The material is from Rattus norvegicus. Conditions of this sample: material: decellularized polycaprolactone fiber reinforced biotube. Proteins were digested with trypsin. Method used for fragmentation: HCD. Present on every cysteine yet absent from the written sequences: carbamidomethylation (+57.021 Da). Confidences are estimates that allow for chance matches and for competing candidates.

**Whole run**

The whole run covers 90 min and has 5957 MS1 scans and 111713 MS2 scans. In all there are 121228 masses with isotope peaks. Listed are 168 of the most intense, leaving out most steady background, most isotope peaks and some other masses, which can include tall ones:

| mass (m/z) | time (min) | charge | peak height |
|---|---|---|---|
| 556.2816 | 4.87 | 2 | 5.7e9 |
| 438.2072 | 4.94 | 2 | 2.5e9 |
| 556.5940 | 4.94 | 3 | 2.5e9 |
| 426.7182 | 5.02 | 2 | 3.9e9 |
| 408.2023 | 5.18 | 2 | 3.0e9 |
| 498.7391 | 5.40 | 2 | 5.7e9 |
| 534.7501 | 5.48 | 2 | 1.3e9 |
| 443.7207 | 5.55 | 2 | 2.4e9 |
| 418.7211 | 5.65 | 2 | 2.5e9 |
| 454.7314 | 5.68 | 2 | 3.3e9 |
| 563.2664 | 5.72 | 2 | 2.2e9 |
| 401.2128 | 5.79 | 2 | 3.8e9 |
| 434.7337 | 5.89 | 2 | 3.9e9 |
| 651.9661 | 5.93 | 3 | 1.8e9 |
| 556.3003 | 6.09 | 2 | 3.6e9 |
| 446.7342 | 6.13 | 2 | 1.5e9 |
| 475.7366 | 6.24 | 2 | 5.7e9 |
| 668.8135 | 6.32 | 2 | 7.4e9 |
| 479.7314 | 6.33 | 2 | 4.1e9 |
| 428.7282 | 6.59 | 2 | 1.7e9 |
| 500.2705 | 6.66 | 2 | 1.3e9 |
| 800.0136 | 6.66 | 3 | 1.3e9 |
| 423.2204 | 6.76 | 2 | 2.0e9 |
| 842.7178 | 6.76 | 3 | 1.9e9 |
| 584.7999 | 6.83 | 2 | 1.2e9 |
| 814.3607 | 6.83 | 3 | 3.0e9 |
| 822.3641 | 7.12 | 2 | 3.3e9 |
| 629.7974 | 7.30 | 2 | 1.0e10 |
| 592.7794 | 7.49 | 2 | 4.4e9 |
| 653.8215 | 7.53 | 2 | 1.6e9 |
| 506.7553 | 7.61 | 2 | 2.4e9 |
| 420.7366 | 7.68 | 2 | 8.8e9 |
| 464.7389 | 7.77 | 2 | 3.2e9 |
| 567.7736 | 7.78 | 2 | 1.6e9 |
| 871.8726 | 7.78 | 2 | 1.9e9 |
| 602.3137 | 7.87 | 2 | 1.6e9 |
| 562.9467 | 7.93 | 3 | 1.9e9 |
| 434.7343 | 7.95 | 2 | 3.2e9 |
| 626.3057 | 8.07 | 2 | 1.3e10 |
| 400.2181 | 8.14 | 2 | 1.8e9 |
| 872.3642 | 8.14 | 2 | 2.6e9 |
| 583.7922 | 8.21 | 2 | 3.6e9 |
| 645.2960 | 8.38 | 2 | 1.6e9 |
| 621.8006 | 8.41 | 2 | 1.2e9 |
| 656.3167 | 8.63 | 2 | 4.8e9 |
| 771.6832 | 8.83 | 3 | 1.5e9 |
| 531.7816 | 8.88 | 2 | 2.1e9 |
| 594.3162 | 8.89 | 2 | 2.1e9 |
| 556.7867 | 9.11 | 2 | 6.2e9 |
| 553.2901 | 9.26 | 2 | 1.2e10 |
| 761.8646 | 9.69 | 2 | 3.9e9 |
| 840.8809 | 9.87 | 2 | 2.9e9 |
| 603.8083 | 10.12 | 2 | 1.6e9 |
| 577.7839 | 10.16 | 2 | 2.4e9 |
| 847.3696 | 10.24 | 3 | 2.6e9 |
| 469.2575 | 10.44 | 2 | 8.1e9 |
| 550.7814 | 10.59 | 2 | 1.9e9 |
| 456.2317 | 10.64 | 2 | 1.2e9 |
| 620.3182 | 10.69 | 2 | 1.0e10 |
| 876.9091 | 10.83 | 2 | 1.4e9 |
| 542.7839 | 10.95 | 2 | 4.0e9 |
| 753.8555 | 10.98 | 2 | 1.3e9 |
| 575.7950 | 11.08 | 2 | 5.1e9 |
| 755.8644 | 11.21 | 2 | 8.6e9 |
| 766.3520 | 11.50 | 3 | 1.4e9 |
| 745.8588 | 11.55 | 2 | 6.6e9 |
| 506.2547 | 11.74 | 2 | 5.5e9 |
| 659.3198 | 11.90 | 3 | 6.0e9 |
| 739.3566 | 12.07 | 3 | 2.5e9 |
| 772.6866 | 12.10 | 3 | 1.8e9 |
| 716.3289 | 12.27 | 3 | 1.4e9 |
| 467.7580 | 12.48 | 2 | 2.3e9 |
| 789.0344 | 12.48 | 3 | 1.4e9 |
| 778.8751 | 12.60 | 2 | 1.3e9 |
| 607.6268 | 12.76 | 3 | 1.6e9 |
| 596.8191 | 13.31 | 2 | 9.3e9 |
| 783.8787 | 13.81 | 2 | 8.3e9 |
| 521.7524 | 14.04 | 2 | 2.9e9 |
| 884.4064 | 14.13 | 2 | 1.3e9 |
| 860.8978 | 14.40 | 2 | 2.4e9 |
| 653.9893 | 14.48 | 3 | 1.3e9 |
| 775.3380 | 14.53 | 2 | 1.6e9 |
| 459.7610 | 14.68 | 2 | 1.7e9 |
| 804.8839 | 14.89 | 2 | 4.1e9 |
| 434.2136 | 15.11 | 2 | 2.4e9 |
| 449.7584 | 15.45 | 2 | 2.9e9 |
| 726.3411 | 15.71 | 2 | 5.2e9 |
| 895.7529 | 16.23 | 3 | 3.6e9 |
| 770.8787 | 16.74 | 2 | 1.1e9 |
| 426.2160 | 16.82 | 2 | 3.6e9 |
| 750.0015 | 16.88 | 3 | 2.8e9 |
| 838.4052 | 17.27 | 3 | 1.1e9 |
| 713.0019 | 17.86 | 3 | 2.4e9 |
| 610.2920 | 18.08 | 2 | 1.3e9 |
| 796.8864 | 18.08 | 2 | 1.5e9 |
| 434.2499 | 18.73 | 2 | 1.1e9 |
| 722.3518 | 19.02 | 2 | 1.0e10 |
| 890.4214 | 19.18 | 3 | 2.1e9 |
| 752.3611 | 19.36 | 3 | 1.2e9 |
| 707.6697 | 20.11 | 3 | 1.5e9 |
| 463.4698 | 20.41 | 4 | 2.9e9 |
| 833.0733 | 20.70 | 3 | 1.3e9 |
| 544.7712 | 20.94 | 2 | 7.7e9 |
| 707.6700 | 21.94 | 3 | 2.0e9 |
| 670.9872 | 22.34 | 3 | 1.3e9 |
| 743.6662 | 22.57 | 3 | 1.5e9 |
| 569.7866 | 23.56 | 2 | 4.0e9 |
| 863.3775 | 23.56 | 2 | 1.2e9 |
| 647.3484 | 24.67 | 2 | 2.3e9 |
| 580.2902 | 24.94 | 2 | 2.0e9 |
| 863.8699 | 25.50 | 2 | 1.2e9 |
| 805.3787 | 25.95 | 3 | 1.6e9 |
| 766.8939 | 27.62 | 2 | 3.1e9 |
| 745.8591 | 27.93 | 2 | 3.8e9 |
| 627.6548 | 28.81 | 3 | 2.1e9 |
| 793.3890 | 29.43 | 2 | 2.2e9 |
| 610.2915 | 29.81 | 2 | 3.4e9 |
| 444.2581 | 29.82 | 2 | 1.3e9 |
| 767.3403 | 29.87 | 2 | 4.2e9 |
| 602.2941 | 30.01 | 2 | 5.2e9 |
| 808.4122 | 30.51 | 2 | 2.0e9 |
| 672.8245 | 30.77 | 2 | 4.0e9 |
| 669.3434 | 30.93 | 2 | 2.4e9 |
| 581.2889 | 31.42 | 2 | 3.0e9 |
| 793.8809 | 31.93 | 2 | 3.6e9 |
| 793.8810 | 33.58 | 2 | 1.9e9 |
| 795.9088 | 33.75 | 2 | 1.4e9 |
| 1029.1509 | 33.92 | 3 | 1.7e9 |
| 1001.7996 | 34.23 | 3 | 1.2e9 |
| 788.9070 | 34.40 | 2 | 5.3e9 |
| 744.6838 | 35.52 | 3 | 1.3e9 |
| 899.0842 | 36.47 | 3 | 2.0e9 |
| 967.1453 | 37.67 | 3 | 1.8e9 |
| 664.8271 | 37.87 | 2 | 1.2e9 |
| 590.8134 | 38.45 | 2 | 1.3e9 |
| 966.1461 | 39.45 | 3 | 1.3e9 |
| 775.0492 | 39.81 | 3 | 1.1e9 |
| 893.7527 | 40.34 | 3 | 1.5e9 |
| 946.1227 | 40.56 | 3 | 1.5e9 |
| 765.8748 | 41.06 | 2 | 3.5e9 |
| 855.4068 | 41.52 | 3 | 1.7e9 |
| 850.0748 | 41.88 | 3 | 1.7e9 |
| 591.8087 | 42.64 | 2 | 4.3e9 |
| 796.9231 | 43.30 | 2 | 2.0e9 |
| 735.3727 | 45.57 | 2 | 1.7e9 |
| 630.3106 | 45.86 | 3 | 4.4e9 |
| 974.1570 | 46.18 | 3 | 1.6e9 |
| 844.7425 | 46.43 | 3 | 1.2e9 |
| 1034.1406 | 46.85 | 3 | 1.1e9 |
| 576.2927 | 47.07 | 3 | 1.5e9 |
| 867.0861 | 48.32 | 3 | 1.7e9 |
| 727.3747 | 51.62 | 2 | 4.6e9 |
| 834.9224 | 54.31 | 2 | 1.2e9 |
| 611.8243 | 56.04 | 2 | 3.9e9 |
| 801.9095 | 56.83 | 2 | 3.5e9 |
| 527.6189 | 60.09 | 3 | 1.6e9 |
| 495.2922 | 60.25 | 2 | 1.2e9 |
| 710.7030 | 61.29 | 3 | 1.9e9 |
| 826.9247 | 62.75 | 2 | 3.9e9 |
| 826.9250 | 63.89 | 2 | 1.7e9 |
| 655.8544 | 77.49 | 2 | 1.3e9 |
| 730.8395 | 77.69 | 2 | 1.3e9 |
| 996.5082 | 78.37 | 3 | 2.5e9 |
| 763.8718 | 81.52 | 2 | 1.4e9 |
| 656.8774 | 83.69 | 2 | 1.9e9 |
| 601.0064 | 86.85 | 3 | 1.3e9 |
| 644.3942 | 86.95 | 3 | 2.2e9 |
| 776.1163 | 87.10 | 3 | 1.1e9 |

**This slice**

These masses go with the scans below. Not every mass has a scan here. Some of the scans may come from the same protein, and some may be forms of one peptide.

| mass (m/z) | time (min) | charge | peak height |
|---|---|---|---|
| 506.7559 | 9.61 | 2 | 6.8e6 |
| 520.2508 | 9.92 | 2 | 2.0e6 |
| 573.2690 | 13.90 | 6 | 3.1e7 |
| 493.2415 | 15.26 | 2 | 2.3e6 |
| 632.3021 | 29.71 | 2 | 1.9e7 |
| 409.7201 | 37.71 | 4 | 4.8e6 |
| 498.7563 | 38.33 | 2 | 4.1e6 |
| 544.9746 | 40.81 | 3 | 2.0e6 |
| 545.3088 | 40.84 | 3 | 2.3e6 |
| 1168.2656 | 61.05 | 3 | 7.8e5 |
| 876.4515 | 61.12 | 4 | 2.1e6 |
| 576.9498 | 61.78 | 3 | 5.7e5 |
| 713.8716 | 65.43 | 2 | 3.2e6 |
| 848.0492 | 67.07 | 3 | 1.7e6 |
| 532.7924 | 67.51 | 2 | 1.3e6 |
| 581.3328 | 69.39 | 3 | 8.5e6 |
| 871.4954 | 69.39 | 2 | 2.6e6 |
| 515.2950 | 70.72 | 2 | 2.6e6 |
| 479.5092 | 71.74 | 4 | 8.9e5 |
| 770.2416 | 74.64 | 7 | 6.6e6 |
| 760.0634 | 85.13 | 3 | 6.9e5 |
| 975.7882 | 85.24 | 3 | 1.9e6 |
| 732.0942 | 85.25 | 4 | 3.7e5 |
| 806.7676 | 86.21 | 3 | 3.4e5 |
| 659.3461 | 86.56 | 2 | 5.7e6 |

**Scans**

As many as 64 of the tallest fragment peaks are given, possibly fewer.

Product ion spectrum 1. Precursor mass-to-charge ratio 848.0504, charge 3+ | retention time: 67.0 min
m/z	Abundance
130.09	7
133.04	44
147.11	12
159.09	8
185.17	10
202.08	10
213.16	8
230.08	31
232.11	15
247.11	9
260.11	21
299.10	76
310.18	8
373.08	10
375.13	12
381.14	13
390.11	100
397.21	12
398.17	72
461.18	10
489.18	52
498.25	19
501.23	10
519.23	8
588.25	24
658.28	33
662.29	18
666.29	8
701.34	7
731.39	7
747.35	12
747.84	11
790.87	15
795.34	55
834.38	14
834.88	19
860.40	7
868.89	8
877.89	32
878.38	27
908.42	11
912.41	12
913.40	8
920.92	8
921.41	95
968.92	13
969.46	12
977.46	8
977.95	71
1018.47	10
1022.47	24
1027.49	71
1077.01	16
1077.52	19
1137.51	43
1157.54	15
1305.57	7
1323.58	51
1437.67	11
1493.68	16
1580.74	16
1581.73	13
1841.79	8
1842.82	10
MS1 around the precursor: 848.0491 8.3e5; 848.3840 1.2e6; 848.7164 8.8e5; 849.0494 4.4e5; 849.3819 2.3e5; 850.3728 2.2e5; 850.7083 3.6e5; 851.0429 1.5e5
Explained peaks: nothing assigned
Best candidate: no reliable match

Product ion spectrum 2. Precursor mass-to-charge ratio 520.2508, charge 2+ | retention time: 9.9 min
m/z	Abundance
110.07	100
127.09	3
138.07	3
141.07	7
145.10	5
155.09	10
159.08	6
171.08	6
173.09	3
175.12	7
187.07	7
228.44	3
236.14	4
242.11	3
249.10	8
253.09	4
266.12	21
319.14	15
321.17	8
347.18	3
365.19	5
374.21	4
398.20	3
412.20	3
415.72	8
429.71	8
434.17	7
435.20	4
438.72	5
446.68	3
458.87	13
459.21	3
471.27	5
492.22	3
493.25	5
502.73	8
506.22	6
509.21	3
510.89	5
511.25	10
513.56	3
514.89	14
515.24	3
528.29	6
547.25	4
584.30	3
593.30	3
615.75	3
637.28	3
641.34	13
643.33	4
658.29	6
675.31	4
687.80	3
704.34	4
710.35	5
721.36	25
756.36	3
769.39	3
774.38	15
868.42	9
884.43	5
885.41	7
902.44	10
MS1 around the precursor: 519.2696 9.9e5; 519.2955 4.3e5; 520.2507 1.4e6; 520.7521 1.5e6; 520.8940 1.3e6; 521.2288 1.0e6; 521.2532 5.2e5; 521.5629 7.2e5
Explained peaks:
- 319.14: y2 +HY
- 434.17: y3 +D
- 547.25: y4 +I
- 675.31: y5 +Q
- 774.38: y6 +V
- 902.44: y7 +Q
- 266.12: b2 +HQ
- 365.19: b3 +V
- 493.25: b4 +Q
- 721.36: b6 +ID
- 429.71: b7^2 +H
- 658.29: y5-NH3
- 756.36: y6-H2O
- 884.43: y7-H2O
- 885.41: y7-NH3
- 249.10: b2-NH3
- 347.18: b3-H2O
- 704.34: b6-NH3
- 511.25: parent-H2O^2
- 253.09: int DH
- 110.07: imm(H)
Best candidate: HQVQIDHY - firm
Source protein: Reticulon-4 (Rtn4, Q9JK11)

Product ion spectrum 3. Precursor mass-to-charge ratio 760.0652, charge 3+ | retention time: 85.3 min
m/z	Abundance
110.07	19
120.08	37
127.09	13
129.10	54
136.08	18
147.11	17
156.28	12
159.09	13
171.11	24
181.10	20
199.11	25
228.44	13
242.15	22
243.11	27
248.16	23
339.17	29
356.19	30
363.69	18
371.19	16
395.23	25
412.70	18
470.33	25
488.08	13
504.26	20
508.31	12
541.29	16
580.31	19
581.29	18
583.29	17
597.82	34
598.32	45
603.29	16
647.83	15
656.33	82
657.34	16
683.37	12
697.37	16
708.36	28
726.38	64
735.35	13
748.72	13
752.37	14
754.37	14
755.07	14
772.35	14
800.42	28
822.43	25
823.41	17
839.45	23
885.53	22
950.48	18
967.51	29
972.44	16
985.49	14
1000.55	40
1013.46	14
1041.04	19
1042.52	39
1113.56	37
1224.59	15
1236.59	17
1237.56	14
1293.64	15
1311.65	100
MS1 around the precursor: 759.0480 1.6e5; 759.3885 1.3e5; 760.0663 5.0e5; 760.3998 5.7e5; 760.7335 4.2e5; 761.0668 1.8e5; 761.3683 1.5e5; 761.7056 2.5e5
Explained peaks:
- 147.11: y1 +K
- 248.16: y2 +T
- 395.23: y3 +F
- 508.31: y4 +L
- 800.42: y6 +YE
- 985.49: y8 +NA
- 1042.52: y9 +G
- 1113.56: y10 +A
- 1311.65: y12 +PT
- 656.33: y12^2
- 243.11: b2 +QN
- 356.19: b3 +L
- 598.32: b5 +LE
- 726.38: b6 +Q
- 839.45: b7 +L
- 967.51: b8 +Q
- 129.10: y1-H2O
- 1293.64: y12-H2O
- 647.83: y12-NH3^2
- 339.17: b3-NH3
- 580.31: b5-H2O
- 581.29: b5-NH3
- 708.36: b6-H2O
- 822.43: b7-NH3
- 950.48: b8-NH3
- 754.37: parent-NH3^3
- 171.11: int PT-CO
- 181.10: int PT-H2O
- 199.11: int PT
- 242.15: int QL
- 371.19: int LEQ
- 120.08: imm(F)
- 136.08: imm(Y)
Best candidate: QNLLEQLQPTAGNAYELFTK - firm
Source protein: Bcl-2 homologous antagonist/killer (Bak1, A6JJK6)

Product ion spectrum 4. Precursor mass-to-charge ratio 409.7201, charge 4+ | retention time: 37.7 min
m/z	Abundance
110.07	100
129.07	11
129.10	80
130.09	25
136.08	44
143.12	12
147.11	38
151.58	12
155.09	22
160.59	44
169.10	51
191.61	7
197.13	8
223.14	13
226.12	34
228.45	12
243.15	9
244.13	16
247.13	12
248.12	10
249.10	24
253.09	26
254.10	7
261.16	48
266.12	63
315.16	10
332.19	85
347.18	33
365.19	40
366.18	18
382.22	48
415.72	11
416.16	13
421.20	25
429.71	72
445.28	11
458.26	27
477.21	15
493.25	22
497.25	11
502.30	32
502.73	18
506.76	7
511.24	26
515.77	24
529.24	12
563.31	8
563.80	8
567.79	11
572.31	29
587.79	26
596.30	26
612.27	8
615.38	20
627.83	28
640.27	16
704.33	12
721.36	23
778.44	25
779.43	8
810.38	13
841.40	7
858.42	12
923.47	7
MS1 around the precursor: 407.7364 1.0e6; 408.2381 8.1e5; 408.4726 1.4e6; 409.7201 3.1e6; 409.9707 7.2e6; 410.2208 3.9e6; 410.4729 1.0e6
Compared with scan 2, the neutral mass is about 596.36 Da heavier. The peaks in common include that scan's b2, b3, b4, b6 and b7^2.
Explained peaks:
- 147.11: y1 +K
- 261.16: y2 +N
- 332.19: y3 +A
- 445.28: y4 +L
- 223.14: y4^2
- 502.30: y5 +G
- 615.38: y6 +L
- 778.44: y7 +Y
- 458.26: y8^2 +H
- 515.77: y9^2 +D
- 572.31: y10^2 +I
- 266.12: b2 +HQ
- 365.19: b3 +V
- 493.25: b4 +Q
- 247.13: b4^2
- 721.36: b6 +ID
- 858.42: b7 +H
- 429.71: b7^2
- 511.24: b8^2 +Y
- 567.79: b9^2 +L
- 596.30: b10^2 +G
- 129.10: y1-H2O
- 130.09: y1-NH3
- 243.15: y2-H2O
- 244.13: y2-NH3
- 315.16: y3-NH3
- 506.76: y9-H2O^2
- 563.31: y10-H2O^2
- 563.80: y10-NH3^2
- 627.83: y11-NH3^2
- 248.12: b2-H2O
- 249.10: b2-NH3
- 347.18: b3-H2O
- 704.33: b6-NH3
- 841.40: b7-NH3
- 421.20: b7-NH3^2
- 502.73: b8-NH3^2
- 587.79: b10-NH3^2
- 253.09: int DH
- 416.16: int DHY
- 529.24: int IDHY
- 110.07: imm(H)
- 136.08: imm(Y)
Best candidate: HQVQIDHYLGLANK - firm
Source protein: Reticulon-4 (Rtn4, Q9JK11)

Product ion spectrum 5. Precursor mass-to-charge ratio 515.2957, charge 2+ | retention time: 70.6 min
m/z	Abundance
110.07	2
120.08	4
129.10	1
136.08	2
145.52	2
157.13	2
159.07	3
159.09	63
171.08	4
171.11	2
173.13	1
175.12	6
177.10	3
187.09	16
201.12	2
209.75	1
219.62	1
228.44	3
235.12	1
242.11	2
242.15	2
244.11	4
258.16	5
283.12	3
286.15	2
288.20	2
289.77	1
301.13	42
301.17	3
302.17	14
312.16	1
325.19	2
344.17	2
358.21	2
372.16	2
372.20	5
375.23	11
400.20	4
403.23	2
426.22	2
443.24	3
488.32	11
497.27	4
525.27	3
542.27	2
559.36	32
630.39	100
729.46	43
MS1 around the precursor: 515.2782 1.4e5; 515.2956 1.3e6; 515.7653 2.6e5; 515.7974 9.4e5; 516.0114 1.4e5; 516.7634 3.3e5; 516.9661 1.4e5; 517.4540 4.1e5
Explained peaks:
- 175.12: y1 +R
- 288.20: y2 +L
- 375.23: y3 +S
- 488.32: y4 +L
- 559.36: y5 +A
- 630.39: y6 +A
- 729.46: y7 +V
- 301.13: b3 +GGW
- 400.20: b4 +V
- 542.27: b6 +AA
- 358.21: y3-NH3
- 283.12: b3-H2O
- 372.20: a4
- 171.11: int VA
- 201.12: int LS
- 244.11: int GW
- 258.16: int WV-CO
- 286.15: int WV
- 159.09: imm(W)
Best candidate: GGWVAALSLR - firm
Source protein: Bcl-2 homologous antagonist/killer (Bak1, A6JJK6)

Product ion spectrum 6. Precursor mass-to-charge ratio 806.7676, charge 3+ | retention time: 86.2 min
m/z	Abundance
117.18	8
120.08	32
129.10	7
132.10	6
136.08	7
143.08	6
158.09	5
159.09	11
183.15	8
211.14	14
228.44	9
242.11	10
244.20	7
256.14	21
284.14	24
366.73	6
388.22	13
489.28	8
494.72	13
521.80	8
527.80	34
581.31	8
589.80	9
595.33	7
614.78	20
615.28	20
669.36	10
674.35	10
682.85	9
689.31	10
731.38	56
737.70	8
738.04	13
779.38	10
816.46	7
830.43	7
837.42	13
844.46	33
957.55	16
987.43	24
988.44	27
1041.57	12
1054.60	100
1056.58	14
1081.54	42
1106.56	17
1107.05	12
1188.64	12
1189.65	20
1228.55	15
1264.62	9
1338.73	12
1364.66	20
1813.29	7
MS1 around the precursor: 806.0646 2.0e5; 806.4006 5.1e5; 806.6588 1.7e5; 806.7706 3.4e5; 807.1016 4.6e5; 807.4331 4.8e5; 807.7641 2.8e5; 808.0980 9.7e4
Explained peaks:
- 489.28: y5
- 674.35: y7 +NA
- 731.38: y8 +G
- 844.46: y9 +I
- 957.55: y10 +L
- 1054.60: y11 +P
- 527.80: y11^2
- 669.36: y13^2 +PW
- 837.42: b8
- 1081.54: b10 +PF
- 589.80: b11^2 +P
- 1364.66: b12 +W
- 682.85: b12^2
- 158.09: y1-NH3
- 143.08: int AA
- 183.15: int PL-CO
- 211.14: int PL
- 256.14: int PW-CO
- 284.14: int PW
- 120.08: imm(F)
- 159.09: imm(W)
Best candidate: KPWSSPPGPFPWPLIGNAASVGR - good
Source protein: Cytochrome P450 1B1 (Cyp1b1, Q64678)

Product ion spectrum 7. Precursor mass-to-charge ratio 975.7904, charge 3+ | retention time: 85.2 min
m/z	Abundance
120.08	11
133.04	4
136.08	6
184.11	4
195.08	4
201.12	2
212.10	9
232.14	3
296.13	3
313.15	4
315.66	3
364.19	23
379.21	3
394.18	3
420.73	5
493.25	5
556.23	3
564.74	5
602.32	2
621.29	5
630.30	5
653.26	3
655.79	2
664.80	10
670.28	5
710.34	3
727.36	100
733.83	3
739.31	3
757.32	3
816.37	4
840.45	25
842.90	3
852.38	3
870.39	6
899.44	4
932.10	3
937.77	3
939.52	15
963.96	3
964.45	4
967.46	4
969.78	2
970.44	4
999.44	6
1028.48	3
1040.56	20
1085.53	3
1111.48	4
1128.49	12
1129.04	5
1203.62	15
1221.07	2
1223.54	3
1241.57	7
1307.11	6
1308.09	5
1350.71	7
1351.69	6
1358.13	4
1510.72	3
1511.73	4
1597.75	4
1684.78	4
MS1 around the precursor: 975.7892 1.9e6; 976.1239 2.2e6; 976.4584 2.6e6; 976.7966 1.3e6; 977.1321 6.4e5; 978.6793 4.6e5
Explained peaks:
- 232.14: y2 +GR
- 379.21: y3 +F
- 493.25: y4 +N
- 630.30: y5 +H
- 315.66: y5^2
- 727.36: y6 +P
- 364.19: y6^2
- 840.45: y7 +I
- 420.73: y7^2
- 939.52: y8 +V
- 1040.56: y9 +T
- 1203.62: y10 +Y
- 602.32: y10^2
- 1350.71: y11 +F
- 1510.72: y12 +C
- 1597.75: y13 +S
- 1684.78: y14 +S
- 842.90: y14^2
- 899.44: y15^2 +L
- 963.96: y16^2 +E
- 1028.48: y17^2 +E
- 1221.07: y21^2
- 1307.11: y23^2 +GD
- 937.77: y25^3 +PT
- 212.10: b2 +NP
- 313.15: b3 +T
- 670.28: b7
- 757.32: b8 +S
- 870.39: b9 +L
- 999.44: b10 +E
- 1128.49: b11 +E
- 1241.57: b12 +L
- 710.34: y6-NH3
- 195.08: b2-NH3
- 296.13: b3-NH3
- 653.26: b7-NH3
- 739.31: b8-H2O
- 852.38: b9-H2O
- 1223.54: b12-H2O
- 184.11: a2
- 969.78: parent-H2O^3
- 201.12: int SL
- 556.23: int PTGDGQ
- 120.08: imm(F)
- 133.04: imm(C(cam))
- 136.08: imm(Y)
- 964.45: y16^2 13C
Best candidate: NPTGDGQSLEELSSCFYTVIPHNFGR - good
Source protein: Poly [ADP-ribose] polymerase (Parp3, A0A8I5ZLL0)

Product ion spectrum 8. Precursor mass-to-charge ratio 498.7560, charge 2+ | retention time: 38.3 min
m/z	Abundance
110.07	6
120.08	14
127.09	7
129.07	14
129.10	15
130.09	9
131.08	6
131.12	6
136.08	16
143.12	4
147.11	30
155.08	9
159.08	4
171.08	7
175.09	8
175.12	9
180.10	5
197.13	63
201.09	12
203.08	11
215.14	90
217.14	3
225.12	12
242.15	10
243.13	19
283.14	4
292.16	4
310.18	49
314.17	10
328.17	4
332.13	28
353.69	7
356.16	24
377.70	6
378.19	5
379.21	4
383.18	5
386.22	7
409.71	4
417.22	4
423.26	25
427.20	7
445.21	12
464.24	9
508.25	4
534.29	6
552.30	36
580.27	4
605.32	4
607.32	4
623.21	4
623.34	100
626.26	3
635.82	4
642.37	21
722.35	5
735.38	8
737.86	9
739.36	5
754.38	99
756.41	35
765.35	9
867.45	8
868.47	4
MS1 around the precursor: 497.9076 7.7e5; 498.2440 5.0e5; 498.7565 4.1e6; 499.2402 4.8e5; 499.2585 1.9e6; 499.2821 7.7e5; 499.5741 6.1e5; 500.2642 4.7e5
Explained peaks:
- 147.11: y1 +K
- 310.18: y2 +Y
- 423.26: y3 +I
- 552.30: y4 +E
- 623.34: y5 +A
- 754.38: y6 +M
- 377.70: y6^2
- 243.13: b2 +EI
- 445.21: b4 +MA
- 129.10: y1-H2O
- 130.09: y1-NH3
- 292.16: y2-H2O
- 534.29: y4-H2O
- 225.12: b2-H2O
- 356.16: b3-H2O
- 427.20: b4-H2O
- 215.14: a2
- 417.22: a4
- 175.09: int MA-CO
- 201.09: int AE
- 203.08: int MA
- 314.17: int AEI
- 332.13: int MAE
- 136.08: imm(Y)
Best candidate: EIMAEIYK - firm
Source protein: Cathepsin B (Ctsb, P00787)

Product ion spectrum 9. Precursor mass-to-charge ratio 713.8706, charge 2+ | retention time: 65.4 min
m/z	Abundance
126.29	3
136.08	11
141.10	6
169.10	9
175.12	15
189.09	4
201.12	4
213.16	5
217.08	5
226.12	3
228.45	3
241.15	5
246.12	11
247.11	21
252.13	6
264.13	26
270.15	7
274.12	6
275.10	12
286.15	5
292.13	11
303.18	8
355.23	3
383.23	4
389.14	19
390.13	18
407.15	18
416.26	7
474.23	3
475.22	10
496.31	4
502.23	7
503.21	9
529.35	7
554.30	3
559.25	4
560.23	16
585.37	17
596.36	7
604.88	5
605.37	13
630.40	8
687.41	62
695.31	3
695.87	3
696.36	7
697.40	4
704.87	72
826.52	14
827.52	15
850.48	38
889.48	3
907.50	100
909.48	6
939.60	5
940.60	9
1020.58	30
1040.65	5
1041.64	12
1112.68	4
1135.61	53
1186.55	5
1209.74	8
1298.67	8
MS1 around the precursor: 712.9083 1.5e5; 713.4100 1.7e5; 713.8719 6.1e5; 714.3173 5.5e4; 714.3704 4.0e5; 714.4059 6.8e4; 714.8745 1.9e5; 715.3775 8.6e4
Explained peaks:
- 175.12: y1 +R
- 303.18: y2 +Q
- 416.26: y3 +L
- 529.35: y4 +L
- 630.40: y5 +T
- 687.41: y6 +G
- 850.48: y7 +Y
- 907.50: y8 +G
- 1020.58: y9 +L
- 1135.61: y10 +D
- 1298.67: y11 +Y
- 292.13: b2 +QY
- 407.15: b3 +D
- 274.12: b2-H2O
- 275.10: b2-NH3
- 389.14: b3-H2O
- 390.13: b3-NH3
- 502.23: b4-H2O
- 503.21: b4-NH3
- 559.25: b5-H2O
- 560.23: b5-NH3
- 264.13: a2
- 704.87: parent-H2O^2
- 355.23: int LLQ
- 136.08: imm(Y)
Best candidate: QYDLGYGTLLQR - firm
Source protein: Plasminogen receptor (KT) (Plgrkt, D4ACN8)

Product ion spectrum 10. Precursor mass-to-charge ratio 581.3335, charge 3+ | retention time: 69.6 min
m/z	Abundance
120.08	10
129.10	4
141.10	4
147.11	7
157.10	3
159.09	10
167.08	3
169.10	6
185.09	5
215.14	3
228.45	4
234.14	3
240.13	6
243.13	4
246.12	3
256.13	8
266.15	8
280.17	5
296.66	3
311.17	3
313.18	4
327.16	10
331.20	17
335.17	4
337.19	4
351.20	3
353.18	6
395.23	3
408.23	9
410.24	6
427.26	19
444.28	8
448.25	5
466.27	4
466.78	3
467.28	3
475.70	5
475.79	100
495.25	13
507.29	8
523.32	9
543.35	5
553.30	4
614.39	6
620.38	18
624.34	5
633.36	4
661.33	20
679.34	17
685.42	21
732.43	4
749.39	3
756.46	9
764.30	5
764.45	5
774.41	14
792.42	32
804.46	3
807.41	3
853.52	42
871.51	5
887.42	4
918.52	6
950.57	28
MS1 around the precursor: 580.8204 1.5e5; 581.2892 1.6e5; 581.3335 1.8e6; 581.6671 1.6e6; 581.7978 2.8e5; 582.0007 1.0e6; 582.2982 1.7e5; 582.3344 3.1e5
Explained peaks:
- 147.11: y1 +K
- 234.14: y2 +S
- 331.20: y3 +P
- 444.28: y4 +L
- 543.35: y5 +V
- 614.39: y6 +A
- 685.42: y7 +A
- 756.46: y8 +A
- 853.52: y9 +P
- 427.26: y9^2
- 950.57: y10 +P
- 475.79: y10^2
- 185.09: b2 +SP
- 256.13: b3 +A
- 327.16: b4 +A
- 495.25: b6 +PA
- 679.34: b8 +PS
- 792.42: b9 +L
- 129.10: y1-H2O
- 313.18: y3-H2O
- 466.78: y10-H2O^2
- 523.32: y11-H2O^2
- 167.08: b2-H2O
- 661.33: b8-H2O
- 774.41: b9-H2O
- 157.10: a2
- 141.10: int PA-CO
- 169.10: int PA
- 240.13: int PAA
- 266.15: int PAP
- 311.17: int AAPA
- 337.19: int PAAP
- 353.18: int PAPS
- 395.23: int PSLP
- 408.23: int PAAPA
- 410.24: int PAAAV
- 466.27: int PAPSL
- 507.29: int PPAAAV
Best candidate: SPAAPAPSLPPAAAVLPSK - firm
Source protein: Reticulon-4 (Rtn4, Q9JK11)

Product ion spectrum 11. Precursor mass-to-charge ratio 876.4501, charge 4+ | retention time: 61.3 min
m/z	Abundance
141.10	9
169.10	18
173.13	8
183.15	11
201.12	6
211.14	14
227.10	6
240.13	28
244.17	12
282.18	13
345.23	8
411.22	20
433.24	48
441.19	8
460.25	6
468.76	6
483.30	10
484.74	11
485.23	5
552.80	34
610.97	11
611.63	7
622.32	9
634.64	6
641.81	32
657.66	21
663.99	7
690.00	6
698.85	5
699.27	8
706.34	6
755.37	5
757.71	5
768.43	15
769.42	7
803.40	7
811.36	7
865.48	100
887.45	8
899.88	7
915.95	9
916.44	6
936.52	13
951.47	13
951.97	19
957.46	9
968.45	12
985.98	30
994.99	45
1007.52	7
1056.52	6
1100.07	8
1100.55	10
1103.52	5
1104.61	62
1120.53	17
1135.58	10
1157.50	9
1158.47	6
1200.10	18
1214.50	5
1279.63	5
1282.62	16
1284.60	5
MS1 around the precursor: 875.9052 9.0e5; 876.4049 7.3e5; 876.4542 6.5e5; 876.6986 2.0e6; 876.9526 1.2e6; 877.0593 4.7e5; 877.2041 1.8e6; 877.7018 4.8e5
Explained peaks:
- 244.17: y2 +PK
- 483.30: y5 +PAA
- 768.43: y8 +PST
- 865.48: y9 +P
- 433.24: y9^2
- 936.52: y10 +A
- 468.76: y10^2
- 1104.61: y12 +PA
- 552.80: y12^2
- 211.14: b2 +LP
- 1120.53: b10
- 706.34: b13^2 +PPP
- 803.40: b15^2 +PP
- 887.45: b17^2 +PA
- 915.95: b18^2 +G
- 951.47: b19^2 +A
- 994.99: b20^2 +S
- 1100.07: b22^2 +PL
- 1135.58: b23^2 +A
- 1200.10: b24^2 +E
- 460.25: y10-NH3^2
- 985.98: b20-H2O^2
- 183.15: a2
- 141.10: int PA-CO
- 169.10: int PA
- 227.10: int PE
- 240.13: int PAA
- 282.18: int PLA
- 411.22: int PLAE
- 951.97: b19^2 13C
Best candidate: LPEDDEPPARPPPPPPAGASPLAEPAAPPSTPAAPK - good
Source protein: Reticulon-4 (Rtn4, Q9JK11)

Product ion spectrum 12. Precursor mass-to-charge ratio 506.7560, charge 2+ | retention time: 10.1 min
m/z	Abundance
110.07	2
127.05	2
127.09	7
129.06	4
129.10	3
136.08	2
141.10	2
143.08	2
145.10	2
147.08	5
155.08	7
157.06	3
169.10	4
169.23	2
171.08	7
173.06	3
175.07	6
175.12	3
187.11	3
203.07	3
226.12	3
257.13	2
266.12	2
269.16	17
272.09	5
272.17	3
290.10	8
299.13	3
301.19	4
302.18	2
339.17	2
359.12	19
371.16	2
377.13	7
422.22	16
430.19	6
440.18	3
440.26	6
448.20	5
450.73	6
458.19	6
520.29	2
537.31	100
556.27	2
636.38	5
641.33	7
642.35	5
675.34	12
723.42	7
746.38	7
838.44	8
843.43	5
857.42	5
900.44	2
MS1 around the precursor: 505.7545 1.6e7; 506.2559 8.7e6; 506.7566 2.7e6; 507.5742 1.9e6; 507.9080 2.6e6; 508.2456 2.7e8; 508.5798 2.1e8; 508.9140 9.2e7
Explained peaks:
- 175.12: y1 +R
- 272.17: y2 +P
- 440.26: y4 +PA
- 537.31: y5 +P
- 269.16: y5^2
- 636.38: y6 +V
- 723.42: y7 +S
- 838.44: y8 +D
- 175.07: b2 +SS
- 290.10: b3 +D
- 377.13: b4 +S
- 520.29: y5-NH3
- 157.06: b2-H2O
- 272.09: b3-H2O
- 359.12: b4-H2O
- 458.19: b5-H2O
- 147.08: a2
- 141.10: int PA-CO
- 169.10: int PA
- 187.11: int SV
- 203.07: int SD
Best candidate: SSDSVPPAPR - firm
Source protein: Reticulon-4 (Rtn4, Q9JK11)

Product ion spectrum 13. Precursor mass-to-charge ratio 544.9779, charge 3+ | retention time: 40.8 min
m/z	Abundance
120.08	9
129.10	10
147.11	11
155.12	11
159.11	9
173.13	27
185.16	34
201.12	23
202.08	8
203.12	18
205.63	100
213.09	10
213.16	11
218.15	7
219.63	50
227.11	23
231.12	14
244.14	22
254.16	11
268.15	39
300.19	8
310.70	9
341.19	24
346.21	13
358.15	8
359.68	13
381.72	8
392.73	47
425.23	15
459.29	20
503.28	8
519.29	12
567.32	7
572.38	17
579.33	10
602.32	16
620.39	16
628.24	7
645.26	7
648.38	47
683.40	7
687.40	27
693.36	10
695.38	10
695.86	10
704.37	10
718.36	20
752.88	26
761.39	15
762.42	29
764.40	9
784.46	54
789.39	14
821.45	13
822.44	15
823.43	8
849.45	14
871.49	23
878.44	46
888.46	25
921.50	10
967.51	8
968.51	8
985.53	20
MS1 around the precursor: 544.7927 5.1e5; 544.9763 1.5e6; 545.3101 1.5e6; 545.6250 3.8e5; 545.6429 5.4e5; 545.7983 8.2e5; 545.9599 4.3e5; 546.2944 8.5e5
Explained peaks:
- 147.11: y1 +K
- 218.15: y2 +A
- 346.21: y3 +Q
- 459.29: y4 +L
- 572.38: y5 +I
- 687.40: y6 +D
- 784.46: y7 +P
- 392.73: y7^2
- 871.49: y8 +S
- 985.53: y9 +N
- 695.38: y13^2
- 244.14: b2 +SR
- 341.19: b3 +P
- 219.63: b4^2 +P
- 268.15: b5^2 +P
- 648.38: b6 +I
- 762.42: b7 +N
- 381.72: b7^2
- 849.45: b8 +S
- 425.23: b8^2
- 129.10: y1-H2O
- 201.12: y2-NH3
- 967.51: y9-H2O
- 968.51: y9-NH3
- 227.11: b2-NH3
- 620.39: a6
- 202.08: int NS
- 213.09: int PD
- 519.29: int PPPIN
- 567.32: int PDILQ
Best candidate: SRPPPINSPDILQAK - good
Source protein: Poly [ADP-ribose] polymerase (Parp3, A0A8I5ZLL0)

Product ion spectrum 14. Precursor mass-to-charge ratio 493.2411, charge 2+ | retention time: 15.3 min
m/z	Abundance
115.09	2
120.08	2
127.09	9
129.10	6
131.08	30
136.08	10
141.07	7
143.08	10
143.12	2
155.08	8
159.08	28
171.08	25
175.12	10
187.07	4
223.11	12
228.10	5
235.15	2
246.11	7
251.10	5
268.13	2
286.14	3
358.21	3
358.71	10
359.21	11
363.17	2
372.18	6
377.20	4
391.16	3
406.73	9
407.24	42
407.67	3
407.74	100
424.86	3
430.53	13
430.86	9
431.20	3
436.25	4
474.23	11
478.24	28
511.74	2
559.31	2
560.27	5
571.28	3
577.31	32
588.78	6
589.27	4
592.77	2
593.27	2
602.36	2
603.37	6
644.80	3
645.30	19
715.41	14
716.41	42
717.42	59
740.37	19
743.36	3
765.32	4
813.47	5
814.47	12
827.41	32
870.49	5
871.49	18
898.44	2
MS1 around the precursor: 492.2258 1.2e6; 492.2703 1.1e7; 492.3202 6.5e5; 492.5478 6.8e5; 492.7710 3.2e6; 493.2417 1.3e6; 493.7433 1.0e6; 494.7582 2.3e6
Explained peaks:
- 175.12: y1 +R
- 377.20: y3 +AM
- 478.24: y4 +T
- 577.31: y5 +V
- 740.37: y6 +Y
- 827.41: y7 +S
- 898.44: y8 +A
- 159.08: b2 +SA
- 246.11: b3 +S
- 141.07: b2-H2O
- 228.10: b3-H2O
- 391.16: b4-H2O
- 131.08: a2
- 136.08: imm(Y)
Best candidate: SASYVTAMR - firm
Source protein: Poly [ADP-ribose] polymerase (Parp3, A0A8I5ZLL0)

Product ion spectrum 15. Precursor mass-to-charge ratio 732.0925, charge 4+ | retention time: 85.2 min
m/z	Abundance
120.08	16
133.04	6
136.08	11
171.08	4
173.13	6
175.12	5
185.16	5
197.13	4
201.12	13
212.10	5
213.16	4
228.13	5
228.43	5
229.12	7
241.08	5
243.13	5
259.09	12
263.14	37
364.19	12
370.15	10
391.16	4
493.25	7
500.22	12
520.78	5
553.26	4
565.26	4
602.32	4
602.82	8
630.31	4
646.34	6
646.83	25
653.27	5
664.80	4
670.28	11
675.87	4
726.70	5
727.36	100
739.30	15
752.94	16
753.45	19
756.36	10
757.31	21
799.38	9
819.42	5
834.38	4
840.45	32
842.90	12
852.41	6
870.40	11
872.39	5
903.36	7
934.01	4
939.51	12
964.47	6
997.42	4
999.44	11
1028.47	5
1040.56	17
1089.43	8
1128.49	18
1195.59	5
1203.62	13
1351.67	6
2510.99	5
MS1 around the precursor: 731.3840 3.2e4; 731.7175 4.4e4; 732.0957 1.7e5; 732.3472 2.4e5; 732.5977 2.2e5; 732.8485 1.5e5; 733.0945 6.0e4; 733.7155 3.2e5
Same neutral mass as scan 7, in a different charge state and at about the same time. Recurring here: that scan's y6^2, y7, y8, y9, y10, y10^2, y14^2 and y17^2.
Explained peaks:
- 175.12: y1 +R
- 493.25: y4 +NFG
- 630.31: y5 +H
- 727.36: y6 +P
- 364.19: y6^2
- 840.45: y7 +I
- 939.51: y8 +V
- 1040.56: y9 +T
- 520.78: y9^2
- 1203.62: y10 +Y
- 602.32: y10^2
- 799.38: y13^2 +SCF
- 842.90: y14^2 +S
- 1028.47: y17^2 +EEL
- 212.10: b2 +NP
- 670.28: b7
- 757.31: b8 +S
- 870.40: b9 +L
- 999.44: b10 +E
- 1128.49: b11 +E
- 834.38: y14-NH3^2
- 739.30: b8-H2O
- 173.13: int SL-CO
- 185.16: int VI-CO
- 201.12: int SL
- 213.16: int VI
- 241.08: int EE-H2O
- 243.13: int LE
- 259.09: int EE
- 553.26: int PHNFG
- 120.08: imm(F)
- 133.04: imm(C(cam))
- 136.08: imm(Y)
Best candidate: NPTGDGQSLEELSSCFYTVIPHNFGR - good
Source protein: Poly [ADP-ribose] polymerase (Parp3, A0A8I5ZLL0)

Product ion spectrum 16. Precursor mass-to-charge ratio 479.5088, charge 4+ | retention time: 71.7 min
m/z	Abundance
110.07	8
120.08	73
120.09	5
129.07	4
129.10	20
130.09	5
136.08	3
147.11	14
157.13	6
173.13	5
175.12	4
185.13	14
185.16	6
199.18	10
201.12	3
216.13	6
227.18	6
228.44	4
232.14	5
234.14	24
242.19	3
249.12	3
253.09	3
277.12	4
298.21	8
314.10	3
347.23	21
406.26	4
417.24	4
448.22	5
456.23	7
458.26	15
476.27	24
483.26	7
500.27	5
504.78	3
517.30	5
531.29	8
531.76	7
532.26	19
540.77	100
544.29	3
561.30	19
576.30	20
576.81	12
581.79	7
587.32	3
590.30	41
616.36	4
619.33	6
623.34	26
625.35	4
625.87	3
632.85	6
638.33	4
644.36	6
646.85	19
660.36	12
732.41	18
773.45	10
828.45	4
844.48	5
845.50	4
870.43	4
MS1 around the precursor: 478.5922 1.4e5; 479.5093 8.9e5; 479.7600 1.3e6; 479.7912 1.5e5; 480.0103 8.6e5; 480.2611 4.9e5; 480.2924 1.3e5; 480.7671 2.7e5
Explained peaks:
- 147.11: y1 +K
- 234.14: y2 +S
- 347.23: y3 +L
- 476.27: y4 +E
- 623.34: y5 +F
- 544.29: y9^2
- 242.19: b2 +KL
- 500.27: b4 +EE
- 828.45: b7 +QSL
- 483.26: b8^2 +H
- 540.77: b9^2 +D
- 590.30: b10^2 +V
- 646.85: b11^2 +L
- 561.30: b14^3 +FEL
- 129.10: y1-H2O
- 130.09: y1-NH3
- 216.13: y2-H2O
- 458.26: y4-H2O
- 531.76: b9-H2O^2
- 532.26: b9-NH3^2
- 581.79: b10-NH3^2
- 638.33: b11-NH3^2
- 173.13: int SL-CO
- 201.12: int SL
- 249.12: int FE-CO
- 253.09: int HD
- 277.12: int FE
- 110.07: imm(H)
- 120.08: imm(F)
Best candidate: KLEEQSLHDVLFELSK - firm
Source protein: Phospholipid-transporting ATPase (Atp11a, D4A7K5)

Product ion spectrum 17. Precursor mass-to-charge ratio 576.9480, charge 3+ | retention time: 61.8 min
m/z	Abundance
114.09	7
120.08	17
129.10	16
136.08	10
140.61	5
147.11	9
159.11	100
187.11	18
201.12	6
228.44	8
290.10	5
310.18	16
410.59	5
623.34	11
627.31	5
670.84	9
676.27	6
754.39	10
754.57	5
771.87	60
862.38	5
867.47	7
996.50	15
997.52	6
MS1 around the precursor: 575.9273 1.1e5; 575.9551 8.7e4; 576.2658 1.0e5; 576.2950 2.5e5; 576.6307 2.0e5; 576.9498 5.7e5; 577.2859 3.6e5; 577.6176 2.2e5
Compared with scan 8, the neutral mass is about 732.32 Da heavier. The peaks in common include scan 8's y1, y2, y5 and y6.
Explained peaks:
- 147.11: y1 +K
- 310.18: y2 +Y
- 623.34: y5 +AEI
- 754.39: y6 +M
- 867.47: y7 +I
- 996.50: y8 +E
- 670.84: y11^2 +SEK
- 771.87: y13^2 +SD
- 187.11: b2 +SV
- 862.38: b8
- 129.10: y1-H2O
- 159.11: a2
- 290.10: int SDS
- 136.08: imm(Y)
Best candidate: SVSDSEKEIMAEIYK - firm
Source protein: Cathepsin B (Ctsb, P00787)

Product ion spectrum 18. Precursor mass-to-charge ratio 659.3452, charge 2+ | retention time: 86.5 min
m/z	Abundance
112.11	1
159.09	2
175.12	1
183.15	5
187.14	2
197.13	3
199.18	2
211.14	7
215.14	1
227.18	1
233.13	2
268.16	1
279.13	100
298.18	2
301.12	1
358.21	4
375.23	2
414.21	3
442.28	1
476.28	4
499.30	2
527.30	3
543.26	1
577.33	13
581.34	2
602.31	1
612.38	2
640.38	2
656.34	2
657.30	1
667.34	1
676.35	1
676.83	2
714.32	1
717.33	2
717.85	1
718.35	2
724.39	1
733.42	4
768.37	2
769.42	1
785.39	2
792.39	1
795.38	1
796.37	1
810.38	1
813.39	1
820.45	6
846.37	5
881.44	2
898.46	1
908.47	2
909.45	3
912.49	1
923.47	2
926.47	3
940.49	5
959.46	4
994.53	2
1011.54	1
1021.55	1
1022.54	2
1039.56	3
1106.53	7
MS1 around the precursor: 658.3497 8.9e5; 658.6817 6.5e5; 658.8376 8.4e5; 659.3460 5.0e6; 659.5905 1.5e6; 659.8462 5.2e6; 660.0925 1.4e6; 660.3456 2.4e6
Explained peaks:
- 279.13: y2 +PY
- 227.18: b2 +IL
- 527.30: b5 +GWG
- 640.38: b6 +I
- 769.42: b7 +E
- 940.49: b9 +NG
- 1039.56: b10 +V
- 923.47: b9-NH3
- 1021.55: b10-H2O
- 1022.54: b10-NH3
- 199.18: a2
- 499.30: a5
- 612.38: a6
- 912.49: a9
- 197.13: int VP
- 414.21: int LGWG
- 159.09: imm(W)
Best candidate: ILGWGIENGVPY - firm
Source protein: Cathepsin B (Ctsb, P00787)

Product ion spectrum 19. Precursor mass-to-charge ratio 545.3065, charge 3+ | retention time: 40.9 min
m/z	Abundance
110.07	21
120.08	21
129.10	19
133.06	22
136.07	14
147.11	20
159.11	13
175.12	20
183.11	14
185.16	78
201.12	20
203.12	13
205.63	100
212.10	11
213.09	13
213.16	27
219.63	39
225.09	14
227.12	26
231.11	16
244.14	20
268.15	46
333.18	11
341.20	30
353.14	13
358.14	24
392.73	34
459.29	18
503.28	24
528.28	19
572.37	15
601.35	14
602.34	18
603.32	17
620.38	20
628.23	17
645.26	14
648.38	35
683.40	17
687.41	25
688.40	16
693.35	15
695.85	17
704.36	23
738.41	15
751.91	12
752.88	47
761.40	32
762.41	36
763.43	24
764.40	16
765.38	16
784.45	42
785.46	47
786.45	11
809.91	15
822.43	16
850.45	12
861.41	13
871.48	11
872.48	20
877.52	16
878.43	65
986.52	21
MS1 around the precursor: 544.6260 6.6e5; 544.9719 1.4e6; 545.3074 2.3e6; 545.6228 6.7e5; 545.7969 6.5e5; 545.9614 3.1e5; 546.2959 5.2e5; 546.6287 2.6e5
Explained peaks:
- 147.11: y1 +K
- 459.29: y4 +LQA
- 572.37: y5 +I
- 687.41: y6 +D
- 784.45: y7 +P
- 392.73: y7^2
- 871.48: y8 +S
- 244.14: b2 +SR
- 341.20: b3 +P
- 219.63: b4^2 +P
- 268.15: b5^2 +P
- 648.38: b6 +I
- 762.41: b7 +N
- 129.10: y1-H2O
- 201.12: y2-NH3
- 227.12: b2-NH3
- 785.46: y7 13C
- 872.48: y8 13C
Best candidate: SRPPPINSPDILQAK with an M+1 precursor - firm
Source protein: Poly [ADP-ribose] polymerase (Parp3, A0A8I5ZLL0)

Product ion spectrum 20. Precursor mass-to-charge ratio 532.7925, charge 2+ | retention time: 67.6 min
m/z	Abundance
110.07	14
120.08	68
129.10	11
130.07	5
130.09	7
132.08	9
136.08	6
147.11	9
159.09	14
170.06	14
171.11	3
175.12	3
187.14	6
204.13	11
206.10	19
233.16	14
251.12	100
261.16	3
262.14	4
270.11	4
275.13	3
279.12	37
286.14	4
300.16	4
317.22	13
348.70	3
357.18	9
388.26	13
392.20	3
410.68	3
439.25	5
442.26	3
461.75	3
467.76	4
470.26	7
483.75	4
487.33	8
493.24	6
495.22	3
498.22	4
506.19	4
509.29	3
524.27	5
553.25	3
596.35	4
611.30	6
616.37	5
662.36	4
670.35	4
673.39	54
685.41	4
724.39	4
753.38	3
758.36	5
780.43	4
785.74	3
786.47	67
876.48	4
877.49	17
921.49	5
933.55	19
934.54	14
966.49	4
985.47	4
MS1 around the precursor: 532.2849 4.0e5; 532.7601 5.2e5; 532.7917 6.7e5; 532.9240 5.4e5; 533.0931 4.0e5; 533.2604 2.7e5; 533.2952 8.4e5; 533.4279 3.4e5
Explained peaks:
- 147.11: y1 +K
- 204.13: y2 +G
- 317.22: y3 +L
- 388.26: y4 +A
- 487.33: y5 +V
- 616.37: y6 +E
- 673.39: y7 +G
- 786.47: y8 +L
- 933.55: y9 +F
- 279.12: b2 +MF
- 392.20: b3 +L
- 129.10: y1-H2O
- 130.09: y1-NH3
- 251.12: a2
- 171.11: int LG
- 233.16: int FL-CO
- 261.16: int FL
- 286.14: int GEV
- 300.16: int LGE
- 357.18: int GEVA
- 120.08: imm(F)
Best candidate: MFLGEVALGK - firm
Source protein: Poly [ADP-ribose] polymerase (Parp3, A0A8I5ZLL0)

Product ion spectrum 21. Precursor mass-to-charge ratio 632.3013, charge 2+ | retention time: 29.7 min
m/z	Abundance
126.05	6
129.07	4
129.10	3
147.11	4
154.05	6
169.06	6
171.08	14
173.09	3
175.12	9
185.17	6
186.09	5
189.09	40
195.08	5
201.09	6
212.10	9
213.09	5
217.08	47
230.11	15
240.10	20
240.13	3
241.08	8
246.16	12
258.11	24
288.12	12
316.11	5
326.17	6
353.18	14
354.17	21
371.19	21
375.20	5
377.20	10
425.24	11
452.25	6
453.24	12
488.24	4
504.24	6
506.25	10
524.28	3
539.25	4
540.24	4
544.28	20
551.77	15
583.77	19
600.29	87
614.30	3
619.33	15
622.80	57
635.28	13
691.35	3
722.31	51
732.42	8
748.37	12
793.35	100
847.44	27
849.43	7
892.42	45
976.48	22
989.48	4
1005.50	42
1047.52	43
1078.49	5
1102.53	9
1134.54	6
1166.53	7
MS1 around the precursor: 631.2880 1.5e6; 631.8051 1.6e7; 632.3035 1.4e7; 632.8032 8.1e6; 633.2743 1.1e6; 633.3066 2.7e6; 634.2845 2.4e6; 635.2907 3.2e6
Explained peaks:
- 147.11: y1 +K
- 377.20: y3 +TE
- 506.25: y4 +E
- 619.33: y5 +L
- 732.42: y6 +I
- 847.44: y7 +D
- 976.48: y8 +E
- 1047.52: y9 +A
- 217.08: b2 +SE
- 288.12: b3 +A
- 129.10: y1-H2O
- 488.24: y4-H2O
- 189.09: a2
- 316.11: int AED
Best candidate: SEAEDILETEK - firm
Source protein: Plasminogen receptor (KT) (Plgrkt, D4ACN8)
Probably co-isolated: QELVASMEEAR, charge 2, m/z 631.81; its peaks: y1 175.12, y2 246.16, b2 258.11, b3 371.19, y3 375.20, y4 504.24, y5 635.28, y6 722.31, y7 793.35, y8 892.42, y9 1005.50, y10 1134.54

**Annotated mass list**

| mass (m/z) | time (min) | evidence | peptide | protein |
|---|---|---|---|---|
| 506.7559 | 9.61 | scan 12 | SSDSVPPAPR | Rtn4 |
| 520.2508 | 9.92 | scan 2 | HQVQIDHY | Rtn4 |
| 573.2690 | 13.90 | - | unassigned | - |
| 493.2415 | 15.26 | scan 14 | SASYVTAMR | Parp3 |
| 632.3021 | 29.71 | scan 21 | SEAEDILETEK | Plgrkt |
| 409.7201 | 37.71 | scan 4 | HQVQIDHYLGLANK | Rtn4 |
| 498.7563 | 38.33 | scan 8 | EIMAEIYK | Ctsb |
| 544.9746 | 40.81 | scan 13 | SRPPPINSPDILQAK | Parp3 |
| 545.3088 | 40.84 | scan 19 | SRPPPINSPDILQAK with an M+1 precursor | Parp3 |
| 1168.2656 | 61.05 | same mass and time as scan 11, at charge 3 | LPEDDEPPARPPPPPPAGASPLAEPAAPPSTPAAPK | Rtn4 |
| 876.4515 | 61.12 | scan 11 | LPEDDEPPARPPPPPPAGASPLAEPAAPPSTPAAPK | Rtn4 |
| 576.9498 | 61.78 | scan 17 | SVSDSEKEIMAEIYK | Ctsb |
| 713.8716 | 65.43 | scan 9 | QYDLGYGTLLQR | Plgrkt |
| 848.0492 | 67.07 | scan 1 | unassigned | - |
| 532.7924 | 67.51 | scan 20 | MFLGEVALGK | Parp3 |
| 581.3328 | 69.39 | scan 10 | SPAAPAPSLPPAAAVLPSK | Rtn4 |
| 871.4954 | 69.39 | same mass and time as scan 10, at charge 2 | SPAAPAPSLPPAAAVLPSK | Rtn4 |
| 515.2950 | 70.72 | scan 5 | GGWVAALSLR | Bak1 |
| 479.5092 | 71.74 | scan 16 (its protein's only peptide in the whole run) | KLEEQSLHDVLFELSK | Atp11a (rests on one peptide) |
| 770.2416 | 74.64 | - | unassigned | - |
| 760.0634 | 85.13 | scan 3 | QNLLEQLQPTAGNAYELFTK | Bak1 |
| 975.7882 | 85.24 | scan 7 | NPTGDGQSLEELSSCFYTVIPHNFGR | Parp3 |
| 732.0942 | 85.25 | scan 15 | NPTGDGQSLEELSSCFYTVIPHNFGR | Parp3 |
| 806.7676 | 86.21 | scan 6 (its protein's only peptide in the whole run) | KPWSSPPGPFPWPLIGNAASVGR | Cyp1b1 (rests on one peptide) |
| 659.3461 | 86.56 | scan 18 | ILGWGIENGVPY | Ctsb |

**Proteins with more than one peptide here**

- Scans 2, 4, 10, 11 and 12: 5 peptides of Reticulon-4 (Rtn4, Q9JK11). These scans cover residues 82-91, 111-165 and 1129-1142 of its 1163 residues.
- Scans 3 and 5: 2 peptides of Bcl-2 homologous antagonist/killer (Bak1, A6JJK6). These scans cover residues 92-111 and 173-182 of its 209 residues.
- Scans 7, 13, 14, 15, 19 and 20: 4 peptides of Poly [ADP-ribose] polymerase (Parp3, A0A8I5ZLL0). These scans cover residues 235-275, 415-423 and 432-441 of its 526 residues.
- Scans 8, 17 and 18: 3 peptides of Cathepsin B (Ctsb, P00787). These scans cover residues 231-245 and 282-293 of its 339 residues.
- Scans 9 and 21: 2 peptides of Plasminogen receptor (KT) (Plgrkt, D4ACN8). These scans cover residues 94-105 and 108-118 of its 147 residues.